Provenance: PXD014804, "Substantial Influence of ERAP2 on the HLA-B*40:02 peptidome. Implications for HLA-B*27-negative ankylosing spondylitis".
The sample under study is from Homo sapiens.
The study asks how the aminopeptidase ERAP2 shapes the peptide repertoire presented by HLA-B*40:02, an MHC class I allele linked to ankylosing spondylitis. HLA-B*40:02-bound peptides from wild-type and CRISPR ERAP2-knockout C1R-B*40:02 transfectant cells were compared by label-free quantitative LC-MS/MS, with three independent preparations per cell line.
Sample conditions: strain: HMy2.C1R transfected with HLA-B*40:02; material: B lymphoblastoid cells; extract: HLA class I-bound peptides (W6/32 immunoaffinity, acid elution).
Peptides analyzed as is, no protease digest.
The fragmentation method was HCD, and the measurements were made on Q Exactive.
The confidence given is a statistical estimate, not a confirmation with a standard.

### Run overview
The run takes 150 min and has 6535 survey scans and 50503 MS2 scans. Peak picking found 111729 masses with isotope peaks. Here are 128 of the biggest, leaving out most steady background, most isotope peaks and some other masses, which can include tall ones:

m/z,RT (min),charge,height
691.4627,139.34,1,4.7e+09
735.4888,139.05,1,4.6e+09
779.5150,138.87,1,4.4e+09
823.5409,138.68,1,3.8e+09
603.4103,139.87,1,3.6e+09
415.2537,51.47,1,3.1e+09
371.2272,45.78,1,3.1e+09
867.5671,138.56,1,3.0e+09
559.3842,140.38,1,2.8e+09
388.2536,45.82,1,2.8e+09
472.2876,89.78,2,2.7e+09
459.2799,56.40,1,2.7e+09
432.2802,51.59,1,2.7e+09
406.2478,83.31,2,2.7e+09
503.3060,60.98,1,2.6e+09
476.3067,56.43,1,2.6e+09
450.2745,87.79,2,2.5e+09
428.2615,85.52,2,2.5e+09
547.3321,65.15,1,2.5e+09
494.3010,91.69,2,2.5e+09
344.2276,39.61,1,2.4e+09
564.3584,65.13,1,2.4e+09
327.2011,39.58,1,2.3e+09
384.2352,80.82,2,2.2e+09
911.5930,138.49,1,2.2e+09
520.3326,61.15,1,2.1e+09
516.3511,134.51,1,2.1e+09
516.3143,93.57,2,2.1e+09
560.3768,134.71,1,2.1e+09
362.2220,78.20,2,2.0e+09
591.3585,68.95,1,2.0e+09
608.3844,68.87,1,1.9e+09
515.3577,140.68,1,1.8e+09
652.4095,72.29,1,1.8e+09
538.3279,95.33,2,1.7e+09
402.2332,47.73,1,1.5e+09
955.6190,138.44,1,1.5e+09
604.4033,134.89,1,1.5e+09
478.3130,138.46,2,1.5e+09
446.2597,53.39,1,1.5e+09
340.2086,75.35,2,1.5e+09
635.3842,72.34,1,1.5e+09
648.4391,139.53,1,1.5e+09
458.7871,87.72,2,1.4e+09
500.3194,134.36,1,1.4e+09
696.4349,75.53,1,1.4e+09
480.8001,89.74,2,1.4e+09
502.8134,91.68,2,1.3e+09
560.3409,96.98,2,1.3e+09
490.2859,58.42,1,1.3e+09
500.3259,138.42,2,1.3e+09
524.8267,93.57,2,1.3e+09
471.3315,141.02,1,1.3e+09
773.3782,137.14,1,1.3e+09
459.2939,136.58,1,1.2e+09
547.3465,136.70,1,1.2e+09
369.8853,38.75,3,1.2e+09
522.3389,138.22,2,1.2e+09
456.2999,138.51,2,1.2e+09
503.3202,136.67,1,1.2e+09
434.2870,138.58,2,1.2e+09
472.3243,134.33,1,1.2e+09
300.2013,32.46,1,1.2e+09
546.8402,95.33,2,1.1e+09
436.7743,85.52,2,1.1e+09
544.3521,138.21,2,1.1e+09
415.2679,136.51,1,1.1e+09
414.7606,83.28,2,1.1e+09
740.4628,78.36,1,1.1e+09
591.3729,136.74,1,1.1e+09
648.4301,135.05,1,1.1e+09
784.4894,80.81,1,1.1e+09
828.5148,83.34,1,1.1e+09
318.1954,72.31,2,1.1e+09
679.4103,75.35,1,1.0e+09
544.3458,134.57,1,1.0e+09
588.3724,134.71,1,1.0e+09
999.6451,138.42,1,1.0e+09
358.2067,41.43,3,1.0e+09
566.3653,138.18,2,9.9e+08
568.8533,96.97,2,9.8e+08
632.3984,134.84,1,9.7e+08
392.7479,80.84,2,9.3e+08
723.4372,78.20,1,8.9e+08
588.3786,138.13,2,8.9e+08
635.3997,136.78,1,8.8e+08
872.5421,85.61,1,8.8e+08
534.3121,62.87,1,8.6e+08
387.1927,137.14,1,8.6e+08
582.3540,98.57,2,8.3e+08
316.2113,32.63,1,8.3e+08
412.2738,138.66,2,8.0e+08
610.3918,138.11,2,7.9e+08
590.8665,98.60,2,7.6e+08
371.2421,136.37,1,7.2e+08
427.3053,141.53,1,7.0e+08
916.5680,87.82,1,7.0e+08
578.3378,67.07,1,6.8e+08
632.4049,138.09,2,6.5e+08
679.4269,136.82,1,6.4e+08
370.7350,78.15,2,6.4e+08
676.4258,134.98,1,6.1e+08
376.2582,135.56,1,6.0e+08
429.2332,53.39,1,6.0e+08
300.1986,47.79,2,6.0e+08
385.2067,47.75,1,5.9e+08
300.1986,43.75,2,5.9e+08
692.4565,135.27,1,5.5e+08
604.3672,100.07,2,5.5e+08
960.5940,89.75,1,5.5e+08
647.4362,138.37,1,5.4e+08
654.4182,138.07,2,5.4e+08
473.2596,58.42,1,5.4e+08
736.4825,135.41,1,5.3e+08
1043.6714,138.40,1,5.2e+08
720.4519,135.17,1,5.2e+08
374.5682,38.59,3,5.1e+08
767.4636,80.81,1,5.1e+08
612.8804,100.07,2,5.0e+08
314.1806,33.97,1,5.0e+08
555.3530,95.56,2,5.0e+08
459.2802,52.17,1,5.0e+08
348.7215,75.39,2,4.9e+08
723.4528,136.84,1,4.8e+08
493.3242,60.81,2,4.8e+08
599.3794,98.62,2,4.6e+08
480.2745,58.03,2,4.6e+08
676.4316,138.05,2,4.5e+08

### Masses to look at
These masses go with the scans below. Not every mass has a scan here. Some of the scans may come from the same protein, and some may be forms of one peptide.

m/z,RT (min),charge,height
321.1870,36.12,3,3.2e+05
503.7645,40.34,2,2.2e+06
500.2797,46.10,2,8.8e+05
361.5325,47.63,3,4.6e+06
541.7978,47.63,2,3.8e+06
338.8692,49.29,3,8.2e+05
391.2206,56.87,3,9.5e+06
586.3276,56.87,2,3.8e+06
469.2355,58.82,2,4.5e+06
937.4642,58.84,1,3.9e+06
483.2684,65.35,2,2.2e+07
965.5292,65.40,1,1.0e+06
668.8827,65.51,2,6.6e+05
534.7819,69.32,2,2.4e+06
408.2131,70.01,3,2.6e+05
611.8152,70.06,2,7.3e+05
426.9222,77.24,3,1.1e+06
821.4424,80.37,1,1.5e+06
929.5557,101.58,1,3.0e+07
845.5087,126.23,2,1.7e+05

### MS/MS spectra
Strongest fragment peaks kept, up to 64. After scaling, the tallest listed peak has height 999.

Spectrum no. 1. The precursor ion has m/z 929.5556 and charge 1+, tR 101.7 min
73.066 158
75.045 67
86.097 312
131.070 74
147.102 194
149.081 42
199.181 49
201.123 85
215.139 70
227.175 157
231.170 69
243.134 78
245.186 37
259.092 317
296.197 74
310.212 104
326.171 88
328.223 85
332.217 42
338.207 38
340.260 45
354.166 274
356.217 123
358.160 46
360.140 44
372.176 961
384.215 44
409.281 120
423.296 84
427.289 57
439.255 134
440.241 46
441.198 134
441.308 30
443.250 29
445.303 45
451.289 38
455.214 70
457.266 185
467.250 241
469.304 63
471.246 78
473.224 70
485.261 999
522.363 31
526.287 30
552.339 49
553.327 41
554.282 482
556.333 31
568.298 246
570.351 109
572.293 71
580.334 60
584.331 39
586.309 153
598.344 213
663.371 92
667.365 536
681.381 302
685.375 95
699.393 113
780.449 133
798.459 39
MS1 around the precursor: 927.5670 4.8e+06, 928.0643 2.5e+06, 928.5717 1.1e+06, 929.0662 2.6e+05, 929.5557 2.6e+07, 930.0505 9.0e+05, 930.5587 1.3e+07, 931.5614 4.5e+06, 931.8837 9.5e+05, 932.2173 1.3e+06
Candidate: EEILITVL
Confidence: 0.80
Other contenders: EIELLSIL, probability 0.15
Protein: Eukaryotic translation initiation factor 5A-1 (EIF5A, P63241) (or a close relative), if the peptide is right
Annotated peaks, taking the likeliest candidate: 231.170 [y2+] | 332.217 [y3+] | 445.303 [y4+] | 259.092 [b2+] | 372.176 [b3+] | 485.261 [b4+] | 598.344 [b5+] | 699.393 [b6+] | 798.459 [b7+] | 427.289 [y4-H2O+] | 467.250 [b4-H2O+] | 580.334 [b5-H2O+] | 681.381 [b6-H2O+] | 780.449 [b7-H2O+] | 457.266 [a4+] | 570.351 [a5+] | 199.181 [internal IL-CO] | 201.123 [internal TV] | 215.139 [internal IT] | 227.175 [internal IL] | 243.134 [internal EI] | 310.212 [internal LIT-H2O] | 328.223 [internal LIT] | 338.207 [internal EIL-H2O] | 340.260 [internal ILI] | 356.217 [internal EIL] | 441.308 [internal ILIT] | 469.304 [internal EILI] | 86.097 [imm. L/I]

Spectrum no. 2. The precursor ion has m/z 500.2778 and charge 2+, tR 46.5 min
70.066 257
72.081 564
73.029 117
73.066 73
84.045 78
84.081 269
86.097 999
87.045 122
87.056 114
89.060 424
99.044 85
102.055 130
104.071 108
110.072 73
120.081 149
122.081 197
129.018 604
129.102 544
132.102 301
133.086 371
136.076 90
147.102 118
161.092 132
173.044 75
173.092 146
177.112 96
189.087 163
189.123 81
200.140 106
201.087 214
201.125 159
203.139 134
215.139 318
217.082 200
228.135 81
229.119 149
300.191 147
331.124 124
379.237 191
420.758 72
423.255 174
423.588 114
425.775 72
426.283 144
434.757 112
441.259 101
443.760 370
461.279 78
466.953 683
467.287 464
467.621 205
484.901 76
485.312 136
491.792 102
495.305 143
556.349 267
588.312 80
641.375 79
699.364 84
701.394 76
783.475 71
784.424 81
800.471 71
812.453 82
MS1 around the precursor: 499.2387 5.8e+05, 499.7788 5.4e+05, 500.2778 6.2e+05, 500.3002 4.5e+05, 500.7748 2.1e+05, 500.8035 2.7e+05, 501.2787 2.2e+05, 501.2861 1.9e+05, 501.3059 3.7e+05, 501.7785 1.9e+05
Candidate: SENLAGKPAL
Confidence: 0.99
Protein: WAS/WASL-interacting protein family member 2 (WIPF2, Q8TF74)
Annotated peaks: 132.102 [y1+] | 203.139 [y2+] | 300.191 [y3+] | 485.312 [y5+] | 556.349 [y6+] | 783.475 [y8+] | 217.082 [b2+] | 331.124 [b3+] | 189.087 [a2+] | 70.066 [imm. P] | 84.045 [imm. E-H2O] | 84.081 [imm. K-NH3] | 86.097 [imm. L/I] | 87.056 [imm. N] | 102.055 [imm. E]

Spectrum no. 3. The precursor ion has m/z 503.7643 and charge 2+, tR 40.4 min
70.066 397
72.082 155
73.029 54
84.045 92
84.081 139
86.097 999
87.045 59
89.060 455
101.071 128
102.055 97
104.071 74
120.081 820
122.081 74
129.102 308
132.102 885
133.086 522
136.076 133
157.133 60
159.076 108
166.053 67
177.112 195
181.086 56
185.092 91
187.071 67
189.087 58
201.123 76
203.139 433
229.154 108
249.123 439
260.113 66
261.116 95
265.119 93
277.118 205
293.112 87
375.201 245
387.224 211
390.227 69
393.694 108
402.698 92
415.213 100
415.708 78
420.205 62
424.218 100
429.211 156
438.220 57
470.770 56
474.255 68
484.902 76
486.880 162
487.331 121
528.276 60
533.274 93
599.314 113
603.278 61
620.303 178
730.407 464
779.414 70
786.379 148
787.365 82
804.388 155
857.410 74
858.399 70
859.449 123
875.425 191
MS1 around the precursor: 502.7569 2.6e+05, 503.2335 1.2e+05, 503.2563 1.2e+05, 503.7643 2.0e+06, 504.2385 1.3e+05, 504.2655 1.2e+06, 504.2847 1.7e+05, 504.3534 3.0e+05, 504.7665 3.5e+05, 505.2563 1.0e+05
Candidate: FEKQSPSAL
Confidence: 0.99
Protein: NBAS subunit of NRZ tethering complex (NBAS, A2RRP1)
Annotated peaks: 132.102 [y1+] | 203.139 [y2+] | 387.224 [y4+] | 474.255 [y5+] | 730.407 [y7+] | 859.449 [y8+] | 277.118 [b2+] | 533.274 [b4+] | 620.303 [b5+] | 804.388 [b7+] | 402.698 [b7++] | 875.425 [b8+] | 438.220 [b8++] | 603.278 [b5-NH3+] | 786.379 [b7-H2O+] | 787.365 [b7-NH3+] | 393.694 [b7-H2O++] | 857.410 [b8-H2O+] | 858.399 [b8-NH3+] | 429.211 [b8-H2O++] | 249.123 [a2+] | 159.076 [internal SA] | 185.092 [internal SP] | 70.066 [imm. P] | 84.045 [imm. E-H2O] | 84.081 [imm. K-NH3] | 86.097 [imm. L/I] | 101.071 [imm. Q] | 102.055 [imm. E] | 120.081 [imm. F]

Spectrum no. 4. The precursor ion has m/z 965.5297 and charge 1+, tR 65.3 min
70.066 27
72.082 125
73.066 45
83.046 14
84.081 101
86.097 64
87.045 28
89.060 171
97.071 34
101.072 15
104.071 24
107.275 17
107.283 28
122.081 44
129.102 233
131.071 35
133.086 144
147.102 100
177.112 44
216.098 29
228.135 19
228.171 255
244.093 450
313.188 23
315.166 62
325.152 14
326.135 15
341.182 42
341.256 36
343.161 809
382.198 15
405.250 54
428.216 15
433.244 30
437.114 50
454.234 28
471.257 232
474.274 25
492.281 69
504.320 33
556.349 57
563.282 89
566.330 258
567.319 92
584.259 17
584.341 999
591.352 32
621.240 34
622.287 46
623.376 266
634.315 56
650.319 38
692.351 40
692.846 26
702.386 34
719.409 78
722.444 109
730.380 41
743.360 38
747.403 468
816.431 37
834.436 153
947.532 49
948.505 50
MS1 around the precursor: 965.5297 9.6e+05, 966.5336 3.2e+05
Candidate: NEVKIYSL
Confidence: 0.99
Protein: Nucleolar protein 10 (NOL10, Q9BSC4)
Annotated peaks: 382.198 [y3+] | 623.376 [y5+] | 722.444 [y6+] | 244.093 [b2+] | 343.161 [b3+] | 471.257 [b4+] | 584.341 [b5+] | 747.403 [b6+] | 834.436 [b7+] | 454.234 [b4-NH3+] | 566.330 [b5-H2O+] | 567.319 [b5-NH3+] | 730.380 [b6-NH3+] | 816.431 [b7-H2O+] | 216.098 [a2+] | 315.166 [a3+] | 556.349 [a5+] | 719.409 [a6+] | 948.505 [p-NH3+] | 228.171 [internal VK] | 341.256 [internal VKI] | 405.250 [internal KIY] | 492.281 [internal KIYS] | 504.320 [internal VKIY] | 72.082 [imm. V] | 84.081 [imm. K-NH3] | 86.097 [imm. L/I]

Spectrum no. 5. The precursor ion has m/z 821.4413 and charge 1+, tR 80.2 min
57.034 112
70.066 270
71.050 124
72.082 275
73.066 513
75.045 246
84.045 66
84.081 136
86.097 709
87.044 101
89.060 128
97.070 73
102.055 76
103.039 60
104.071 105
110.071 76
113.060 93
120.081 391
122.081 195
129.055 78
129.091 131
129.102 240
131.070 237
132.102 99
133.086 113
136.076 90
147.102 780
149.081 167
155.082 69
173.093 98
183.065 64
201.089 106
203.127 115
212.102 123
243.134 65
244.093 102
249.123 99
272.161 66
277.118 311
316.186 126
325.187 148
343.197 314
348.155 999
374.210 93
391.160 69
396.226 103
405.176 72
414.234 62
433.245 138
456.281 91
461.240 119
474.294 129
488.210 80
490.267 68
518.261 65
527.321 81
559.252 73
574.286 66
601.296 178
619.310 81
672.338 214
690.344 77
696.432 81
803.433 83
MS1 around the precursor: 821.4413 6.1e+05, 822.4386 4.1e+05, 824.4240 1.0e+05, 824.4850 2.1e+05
Candidate: FEALGTAL
Confidence: 0.99
Protein: Cytoskeleton-associated protein 5 (CKAP5, Q14008)
Annotated peaks: 132.102 [y1+] | 474.294 [y5+] | 277.118 [b2+] | 348.155 [b3+] | 461.240 [b4+] | 518.261 [b5+] | 619.310 [b6+] | 690.344 [b7+] | 343.197 [y4-H2O+] | 456.281 [y5-H2O+] | 527.321 [y6-H2O+] | 601.296 [b6-H2O+] | 672.338 [b7-H2O+] | 249.123 [a2+] | 433.245 [a4+] | 490.267 [a5+] | 803.433 [p-H2O+] | 272.161 [internal LGT] | 84.045 [imm. E-H2O] | 86.097 [imm. L/I] | 102.055 [imm. E] | 120.081 [imm. F]

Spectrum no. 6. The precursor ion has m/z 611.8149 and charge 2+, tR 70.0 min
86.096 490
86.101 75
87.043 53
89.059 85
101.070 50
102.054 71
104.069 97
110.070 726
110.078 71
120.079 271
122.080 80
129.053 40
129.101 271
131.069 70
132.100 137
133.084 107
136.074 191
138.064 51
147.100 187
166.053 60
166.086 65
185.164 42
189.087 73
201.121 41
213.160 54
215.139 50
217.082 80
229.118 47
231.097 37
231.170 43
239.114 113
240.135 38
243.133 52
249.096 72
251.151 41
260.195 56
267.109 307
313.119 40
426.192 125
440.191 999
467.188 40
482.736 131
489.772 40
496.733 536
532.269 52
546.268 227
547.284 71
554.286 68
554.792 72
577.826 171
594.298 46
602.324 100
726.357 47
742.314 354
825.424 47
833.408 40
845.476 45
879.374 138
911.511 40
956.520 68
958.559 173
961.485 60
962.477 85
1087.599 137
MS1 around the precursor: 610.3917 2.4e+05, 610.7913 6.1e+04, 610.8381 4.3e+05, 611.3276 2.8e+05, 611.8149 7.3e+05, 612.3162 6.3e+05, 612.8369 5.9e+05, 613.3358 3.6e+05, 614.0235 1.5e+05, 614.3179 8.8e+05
Candidate: HEAEFQHLVL
Confidence: 0.99
Protein: NBAS subunit of NRZ tethering complex (NBAS, A2RRP1)
Annotated peaks: 132.100 [y1+] | 231.170 [y2+] | 956.520 [y8+] | 267.109 [b2+] | 467.188 [b4+] | 742.314 [b6+] | 879.374 [b7+] | 440.191 [b7++] | 496.733 [b8++] | 546.268 [b9++] | 213.160 [y2-H2O+] | 249.096 [b2-H2O+] | 239.114 [a2+] | 251.151 [internal HL] | 86.096 [imm. L/I] | 101.070 [imm. Q] | 102.054 [imm. E] | 110.070 [imm. H] | 120.079 [imm. F]

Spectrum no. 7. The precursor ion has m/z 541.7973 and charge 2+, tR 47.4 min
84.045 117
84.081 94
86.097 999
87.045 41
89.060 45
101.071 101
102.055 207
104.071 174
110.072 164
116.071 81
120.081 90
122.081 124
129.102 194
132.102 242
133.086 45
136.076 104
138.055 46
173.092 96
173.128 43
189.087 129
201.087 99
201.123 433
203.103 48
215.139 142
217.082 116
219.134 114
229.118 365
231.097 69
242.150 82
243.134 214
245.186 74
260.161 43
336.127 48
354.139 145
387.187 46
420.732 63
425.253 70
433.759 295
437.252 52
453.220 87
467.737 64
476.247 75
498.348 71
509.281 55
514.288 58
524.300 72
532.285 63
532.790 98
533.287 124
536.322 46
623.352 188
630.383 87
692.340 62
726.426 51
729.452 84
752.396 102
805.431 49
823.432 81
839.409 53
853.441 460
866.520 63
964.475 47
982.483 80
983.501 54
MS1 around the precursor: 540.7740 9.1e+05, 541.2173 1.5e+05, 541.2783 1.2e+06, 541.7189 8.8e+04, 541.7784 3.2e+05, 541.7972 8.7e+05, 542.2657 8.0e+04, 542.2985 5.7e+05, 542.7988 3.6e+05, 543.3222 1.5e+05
Candidate: SEHVKLEQL
Confidence: 0.99
Protein: Rho GTPase-activating protein 1 (ARHGAP1, Q07960)
Annotated peaks: 132.102 [y1+] | 260.161 [y2+] | 630.383 [y5+] | 729.452 [y6+] | 433.759 [y7++] | 217.082 [b2+] | 354.139 [b3+] | 823.432 [b7+] | 476.247 [b8++] | 242.150 [y2-H2O+] | 243.134 [y2-NH3+] | 336.127 [b3-H2O+] | 467.737 [b8-NH3++] | 189.087 [a2+] | 532.790 [p-H2O++] | 533.287 [p-NH3++] | 84.045 [imm. E-H2O] | 84.081 [imm. K-NH3] | 86.097 [imm. L/I] | 101.071 [imm. Q] | 102.055 [imm. E] | 110.072 [imm. H]

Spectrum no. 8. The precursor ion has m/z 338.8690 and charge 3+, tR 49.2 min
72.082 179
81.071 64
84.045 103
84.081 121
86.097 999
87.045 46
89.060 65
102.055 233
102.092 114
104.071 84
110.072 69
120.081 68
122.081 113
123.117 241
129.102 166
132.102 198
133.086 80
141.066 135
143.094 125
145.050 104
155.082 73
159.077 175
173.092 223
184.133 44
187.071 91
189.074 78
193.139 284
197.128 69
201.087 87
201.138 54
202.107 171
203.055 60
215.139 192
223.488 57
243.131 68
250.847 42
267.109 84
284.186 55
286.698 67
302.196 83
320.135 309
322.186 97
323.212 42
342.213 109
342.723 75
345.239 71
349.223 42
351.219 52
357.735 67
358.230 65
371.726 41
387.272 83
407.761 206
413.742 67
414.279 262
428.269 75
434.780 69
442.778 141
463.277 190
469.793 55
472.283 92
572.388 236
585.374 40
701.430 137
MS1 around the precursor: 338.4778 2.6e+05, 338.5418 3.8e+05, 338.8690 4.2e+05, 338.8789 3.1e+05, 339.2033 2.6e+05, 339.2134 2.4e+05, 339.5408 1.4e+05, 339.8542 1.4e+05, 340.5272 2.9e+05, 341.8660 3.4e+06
Candidate: AELEGKLRV
Confidence: 0.99
Protein: TNF receptor-associated factor 1 (TRAF1, Q13077)
Annotated peaks: 387.272 [y3+] | 572.388 [y5+] | 286.698 [y5++] | 701.430 [y6+] | 351.219 [y6++] | 407.761 [y7++] | 472.283 [y8++] | 201.087 [b2+] | 342.213 [y6-H2O++] | 463.277 [y8-H2O++] | 173.092 [a2+] | 72.082 [imm. V] | 84.045 [imm. E-H2O] | 84.081 [imm. K-NH3] | 86.097 [imm. L/I] | 102.055 [imm. E]

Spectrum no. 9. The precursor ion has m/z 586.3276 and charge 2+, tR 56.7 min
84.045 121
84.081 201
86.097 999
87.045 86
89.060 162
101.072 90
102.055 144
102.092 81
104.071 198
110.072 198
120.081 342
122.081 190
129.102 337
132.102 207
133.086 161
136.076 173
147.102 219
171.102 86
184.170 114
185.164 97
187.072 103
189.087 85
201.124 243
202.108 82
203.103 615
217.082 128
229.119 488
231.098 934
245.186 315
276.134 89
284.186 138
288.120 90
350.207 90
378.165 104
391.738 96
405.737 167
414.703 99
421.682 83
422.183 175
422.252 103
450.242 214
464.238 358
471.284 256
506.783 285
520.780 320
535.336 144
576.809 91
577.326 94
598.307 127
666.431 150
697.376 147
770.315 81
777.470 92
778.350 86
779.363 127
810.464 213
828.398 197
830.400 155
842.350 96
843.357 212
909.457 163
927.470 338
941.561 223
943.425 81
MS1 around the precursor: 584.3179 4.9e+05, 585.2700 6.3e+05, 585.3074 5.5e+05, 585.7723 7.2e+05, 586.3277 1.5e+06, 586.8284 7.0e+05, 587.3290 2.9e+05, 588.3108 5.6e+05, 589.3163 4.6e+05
Candidate: TEFQGHKVIL
Confidence: 0.99
Protein: Zinc finger and BTB domain-containing protein 6 (ZBTB6, Q15916)
Annotated peaks: 132.102 [y1+] | 245.186 [y2+] | 666.431 [y6+] | 941.561 [y8+] | 471.284 [y8++] | 231.098 [b2+] | 378.165 [b3+] | 828.398 [b7+] | 414.703 [b7++] | 927.470 [b8+] | 464.238 [b8++] | 520.780 [b9++] | 777.470 [y7-NH3+] | 909.457 [b8-H2O+] | 203.103 [a2+] | 577.326 [p-H2O++] | 276.134 [internal FQ] | 422.252 [internal GHKV] | 84.045 [imm. E-H2O] | 84.081 [imm. K-NH3] | 86.097 [imm. L/I] | 101.072 [imm. Q] | 102.055 [imm. E] | 110.072 [imm. H] | 120.081 [imm. F]

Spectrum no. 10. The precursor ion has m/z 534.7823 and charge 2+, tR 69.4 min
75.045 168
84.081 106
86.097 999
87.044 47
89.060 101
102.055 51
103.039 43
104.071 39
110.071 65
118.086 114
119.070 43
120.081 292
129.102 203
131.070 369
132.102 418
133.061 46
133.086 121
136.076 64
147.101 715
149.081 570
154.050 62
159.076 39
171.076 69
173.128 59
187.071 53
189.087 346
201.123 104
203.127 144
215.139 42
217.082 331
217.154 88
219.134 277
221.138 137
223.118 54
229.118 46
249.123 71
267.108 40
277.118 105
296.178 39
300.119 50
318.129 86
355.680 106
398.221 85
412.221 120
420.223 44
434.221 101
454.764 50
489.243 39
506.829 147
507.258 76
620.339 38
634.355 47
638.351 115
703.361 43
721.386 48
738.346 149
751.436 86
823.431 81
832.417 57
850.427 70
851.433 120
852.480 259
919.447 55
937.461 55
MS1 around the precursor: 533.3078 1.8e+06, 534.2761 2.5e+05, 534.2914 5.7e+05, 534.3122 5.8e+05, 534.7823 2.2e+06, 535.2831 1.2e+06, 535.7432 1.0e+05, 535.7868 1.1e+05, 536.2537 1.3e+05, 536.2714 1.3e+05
Candidate: SETLKGSFSL
Confidence: 0.99
Protein: Tyrosine-protein kinase Lyn (LYN, P07948)
Annotated peaks: 132.102 [y1+] | 219.134 [y2+] | 638.351 [y6+] | 751.436 [y7+] | 852.480 [y8+] | 217.082 [b2+] | 318.129 [b3+] | 703.361 [b7+] | 850.427 [b8+] | 937.461 [b9+] | 201.123 [y2-H2O+] | 620.339 [y6-H2O+] | 300.119 [b3-H2O+] | 832.417 [b8-H2O+] | 919.447 [b9-H2O+] | 189.087 [a2+] | 215.139 [internal TL] | 420.223 [internal KGSF] | 84.081 [imm. K-NH3] | 86.097 [imm. L/I] | 102.055 [imm. E] | 120.081 [imm. F]

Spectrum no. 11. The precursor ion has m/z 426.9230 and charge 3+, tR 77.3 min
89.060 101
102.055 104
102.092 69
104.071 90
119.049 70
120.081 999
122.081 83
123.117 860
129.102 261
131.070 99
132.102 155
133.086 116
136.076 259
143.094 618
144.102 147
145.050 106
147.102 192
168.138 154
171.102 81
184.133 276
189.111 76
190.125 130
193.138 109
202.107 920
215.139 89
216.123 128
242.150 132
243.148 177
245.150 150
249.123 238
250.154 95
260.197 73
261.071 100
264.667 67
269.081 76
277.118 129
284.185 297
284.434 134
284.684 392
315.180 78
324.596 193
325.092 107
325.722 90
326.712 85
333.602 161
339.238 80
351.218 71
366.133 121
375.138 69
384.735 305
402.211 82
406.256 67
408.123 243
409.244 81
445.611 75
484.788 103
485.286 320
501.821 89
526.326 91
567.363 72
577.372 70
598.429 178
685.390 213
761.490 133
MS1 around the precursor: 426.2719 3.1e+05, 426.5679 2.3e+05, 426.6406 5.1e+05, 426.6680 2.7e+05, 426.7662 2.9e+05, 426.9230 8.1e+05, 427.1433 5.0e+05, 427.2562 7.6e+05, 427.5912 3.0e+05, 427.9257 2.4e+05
Candidate: FEIQYPLKKL
Confidence: 0.90
Protein: Leucyl-cystinyl aminopeptidase (LNPEP, Q9UIQ6)
Annotated peaks: 132.102 [y1+] | 260.197 [y2+] | 598.429 [y5+] | 761.490 [y6+] | 501.821 [y8++] | 277.118 [b2+] | 249.123 [a2+] | 102.055 [imm. E] | 120.081 [imm. F] | 136.076 [imm. Y]

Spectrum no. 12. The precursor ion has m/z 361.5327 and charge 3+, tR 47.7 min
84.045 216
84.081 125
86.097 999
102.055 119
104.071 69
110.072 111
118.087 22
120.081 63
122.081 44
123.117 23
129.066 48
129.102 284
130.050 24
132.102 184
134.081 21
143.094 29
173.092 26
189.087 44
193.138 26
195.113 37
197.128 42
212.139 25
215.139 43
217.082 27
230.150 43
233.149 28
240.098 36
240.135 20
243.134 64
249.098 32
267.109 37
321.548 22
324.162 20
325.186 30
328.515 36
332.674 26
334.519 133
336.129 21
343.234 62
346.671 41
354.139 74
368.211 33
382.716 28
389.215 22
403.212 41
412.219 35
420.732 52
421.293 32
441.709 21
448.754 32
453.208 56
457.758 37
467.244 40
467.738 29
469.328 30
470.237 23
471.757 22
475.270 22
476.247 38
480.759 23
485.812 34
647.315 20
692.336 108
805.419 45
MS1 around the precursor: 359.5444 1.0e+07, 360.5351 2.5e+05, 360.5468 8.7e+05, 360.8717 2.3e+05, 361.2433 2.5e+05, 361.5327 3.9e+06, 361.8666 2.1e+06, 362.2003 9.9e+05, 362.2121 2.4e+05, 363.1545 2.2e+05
The same neutral mass as scan 7, in a different charge state and at about the same time. Shared peaks include that scan's b2+, b3+, b8++ and y1+.
Candidate: SEHVKLEQL
Confidence: 0.98
Protein: Rho GTPase-activating protein 1 (ARHGAP1, Q07960)
Annotated peaks: 132.102 [y1+] | 217.082 [b2+] | 354.139 [b3+] | 453.208 [b4+] | 412.219 [b7++] | 476.247 [b8++] | 243.134 [y2-NH3+] | 336.129 [b3-H2O+] | 805.419 [b7-H2O+] | 403.212 [b7-H2O++] | 467.244 [b8-H2O++] | 467.738 [b8-NH3++] | 189.087 [a2+] | 249.098 [internal EH-H2O] | 267.109 [internal EH] | 84.045 [imm. E-H2O] | 84.081 [imm. K-NH3] | 86.097 [imm. L/I] | 102.055 [imm. E] | 110.072 [imm. H]

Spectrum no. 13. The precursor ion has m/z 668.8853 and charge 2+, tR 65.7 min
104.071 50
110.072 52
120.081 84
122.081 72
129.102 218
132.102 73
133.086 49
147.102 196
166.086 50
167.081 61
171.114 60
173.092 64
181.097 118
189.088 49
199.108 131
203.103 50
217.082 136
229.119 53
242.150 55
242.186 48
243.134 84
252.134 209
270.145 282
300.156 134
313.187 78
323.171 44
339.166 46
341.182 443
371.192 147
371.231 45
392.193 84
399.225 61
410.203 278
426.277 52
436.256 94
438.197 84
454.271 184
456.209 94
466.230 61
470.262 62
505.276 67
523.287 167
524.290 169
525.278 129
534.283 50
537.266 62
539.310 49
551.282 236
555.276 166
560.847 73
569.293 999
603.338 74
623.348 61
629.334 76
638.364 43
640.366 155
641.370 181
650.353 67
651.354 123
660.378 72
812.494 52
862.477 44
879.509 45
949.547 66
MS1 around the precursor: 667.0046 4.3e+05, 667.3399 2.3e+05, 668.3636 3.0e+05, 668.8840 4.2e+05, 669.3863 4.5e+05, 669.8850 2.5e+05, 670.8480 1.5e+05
Candidate: SELKQLIHQQL
Confidence: 0.99
Protein: Centrosomal protein of 76 kDa (CEP76, Q8TAP6)
Annotated peaks: 132.102 [y1+] | 525.278 [y4+] | 638.364 [y5+] | 879.509 [y7+] | 560.847 [y9++] | 217.082 [b2+] | 812.494 [b7+] | 949.547 [b8+] | 539.310 [b9++] | 603.338 [b10++] | 242.150 [y2-H2O+] | 243.134 [y2-NH3+] | 371.192 [y3-NH3+] | 862.477 [y7-NH3+] | 569.293 [b5-NH3+] | 189.088 [a2+] | 660.378 [p-NH3++] | 371.231 [internal ELK] | 110.072 [imm. H]

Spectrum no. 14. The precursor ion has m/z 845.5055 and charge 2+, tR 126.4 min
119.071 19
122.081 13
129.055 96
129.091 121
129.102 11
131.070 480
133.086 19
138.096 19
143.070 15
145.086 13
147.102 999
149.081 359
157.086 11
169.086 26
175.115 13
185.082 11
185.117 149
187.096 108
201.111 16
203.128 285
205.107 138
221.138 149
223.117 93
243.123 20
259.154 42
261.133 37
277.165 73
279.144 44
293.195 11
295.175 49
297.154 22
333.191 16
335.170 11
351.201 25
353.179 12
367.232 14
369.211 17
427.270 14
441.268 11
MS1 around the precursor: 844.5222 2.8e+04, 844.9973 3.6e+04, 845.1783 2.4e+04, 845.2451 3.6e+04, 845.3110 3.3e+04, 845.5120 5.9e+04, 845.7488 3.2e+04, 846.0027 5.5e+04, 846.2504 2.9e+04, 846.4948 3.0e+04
Candidate: unidentified

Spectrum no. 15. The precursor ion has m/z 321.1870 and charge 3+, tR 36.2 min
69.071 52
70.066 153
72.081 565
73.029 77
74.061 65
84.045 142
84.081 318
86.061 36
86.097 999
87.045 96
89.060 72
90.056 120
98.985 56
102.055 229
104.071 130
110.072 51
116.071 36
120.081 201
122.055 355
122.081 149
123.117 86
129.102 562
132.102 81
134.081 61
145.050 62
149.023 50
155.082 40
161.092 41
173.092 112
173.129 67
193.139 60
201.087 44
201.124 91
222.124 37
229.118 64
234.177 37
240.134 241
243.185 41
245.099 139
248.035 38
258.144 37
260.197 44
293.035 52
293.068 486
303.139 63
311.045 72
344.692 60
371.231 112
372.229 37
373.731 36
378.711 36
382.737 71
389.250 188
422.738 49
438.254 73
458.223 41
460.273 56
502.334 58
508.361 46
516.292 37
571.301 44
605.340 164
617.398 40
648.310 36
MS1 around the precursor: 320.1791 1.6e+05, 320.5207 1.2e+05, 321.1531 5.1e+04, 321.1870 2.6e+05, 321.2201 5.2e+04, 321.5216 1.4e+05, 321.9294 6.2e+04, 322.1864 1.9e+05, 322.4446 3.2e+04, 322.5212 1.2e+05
Candidate: unassigned

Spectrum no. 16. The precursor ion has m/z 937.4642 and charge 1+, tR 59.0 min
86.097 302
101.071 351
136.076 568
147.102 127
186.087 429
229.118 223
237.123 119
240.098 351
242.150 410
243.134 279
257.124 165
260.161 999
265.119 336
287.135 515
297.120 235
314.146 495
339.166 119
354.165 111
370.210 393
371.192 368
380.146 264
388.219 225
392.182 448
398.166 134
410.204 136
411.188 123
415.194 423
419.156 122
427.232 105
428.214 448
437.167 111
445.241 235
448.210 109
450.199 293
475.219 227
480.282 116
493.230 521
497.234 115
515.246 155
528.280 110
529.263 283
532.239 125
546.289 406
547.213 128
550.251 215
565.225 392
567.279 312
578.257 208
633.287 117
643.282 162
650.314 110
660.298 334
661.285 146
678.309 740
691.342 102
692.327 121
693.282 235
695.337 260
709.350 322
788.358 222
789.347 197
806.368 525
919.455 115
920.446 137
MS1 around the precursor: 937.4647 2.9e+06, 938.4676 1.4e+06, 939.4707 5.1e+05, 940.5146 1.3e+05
Candidate: IDYTGQQL
Confidence: 0.99
Protein: NADH dehydrogenase [ubiquinone] 1 alpha subcomplex subunit 8 (NDUFA8, P51970)
Annotated peaks: 260.161 [y2+] | 388.219 [y3+] | 445.241 [y4+] | 546.289 [y5+] | 709.350 [y6+] | 229.118 [b2+] | 392.182 [b3+] | 493.230 [b4+] | 550.251 [b5+] | 678.309 [b6+] | 806.368 [b7+] | 242.150 [y2-H2O+] | 370.210 [y3-H2O+] | 427.232 [y4-H2O+] | 428.214 [y4-NH3+] | 528.280 [y5-H2O+] | 529.263 [y5-NH3+] | 691.342 [y6-H2O+] | 692.327 [y6-NH3+] | 475.219 [b4-H2O+] | 532.239 [b5-H2O+] | 660.298 [b6-H2O+] | 661.285 [b6-NH3+] | 788.358 [b7-H2O+] | 789.347 [b7-NH3+] | 650.314 [a6+] | 919.455 [p-H2O+] | 186.087 [internal GQ] | 237.123 [internal YT-CO] | 257.124 [internal QQ] | 265.119 [internal YT] | 287.135 [internal TGQ] | 314.146 [internal GQQ] | 380.146 [internal DYT] | 415.194 [internal TGQQ] | 437.167 [internal DYTG] | 450.199 [internal YTGQ] | 86.097 [imm. L/I] | 101.071 [imm. Q] | 136.076 [imm. Y]

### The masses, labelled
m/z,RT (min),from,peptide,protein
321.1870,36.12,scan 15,unassigned,-
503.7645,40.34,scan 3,FEKQSPSAL,NBAS
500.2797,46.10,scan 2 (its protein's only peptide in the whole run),SENLAGKPAL,WIPF2 (rests on one peptide)
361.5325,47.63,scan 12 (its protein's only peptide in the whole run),SEHVKLEQL,ARHGAP1 (rests on one peptide)
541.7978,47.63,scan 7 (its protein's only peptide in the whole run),SEHVKLEQL,ARHGAP1 (rests on one peptide)
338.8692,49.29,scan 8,AELEGKLRV,TRAF1
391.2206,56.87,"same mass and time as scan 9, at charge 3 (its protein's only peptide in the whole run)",TEFQGHKVIL,ZBTB6 (rests on one peptide)
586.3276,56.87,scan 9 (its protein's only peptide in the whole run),TEFQGHKVIL,ZBTB6 (rests on one peptide)
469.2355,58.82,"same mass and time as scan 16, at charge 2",IDYTGQQL,NDUFA8
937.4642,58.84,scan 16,IDYTGQQL,NDUFA8
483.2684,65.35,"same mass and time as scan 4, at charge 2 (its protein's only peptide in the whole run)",NEVKIYSL,NOL10 (rests on one peptide)
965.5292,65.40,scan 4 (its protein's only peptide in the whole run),NEVKIYSL,NOL10 (rests on one peptide)
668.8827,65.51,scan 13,SELKQLIHQQL,CEP76
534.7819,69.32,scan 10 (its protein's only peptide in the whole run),SETLKGSFSL,LYN (rests on one peptide)
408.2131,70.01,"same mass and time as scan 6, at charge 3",HEAEFQHLVL,NBAS
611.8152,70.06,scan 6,HEAEFQHLVL,NBAS
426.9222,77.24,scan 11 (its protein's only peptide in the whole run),FEIQYPLKKL,LNPEP (rests on one peptide)
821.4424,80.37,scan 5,FEALGTAL,CKAP5
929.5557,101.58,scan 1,EEILITVL (uncertain),"EIF5A (or a close relative), if the peptide is right"
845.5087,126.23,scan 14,unassigned,-

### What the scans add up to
- Scans 3 and 6: 2 peptides of NBAS subunit of NRZ tethering complex (NBAS, A2RRP1). These scans cover residues 1561-1569 and 2169-2178 of its 2371 residues.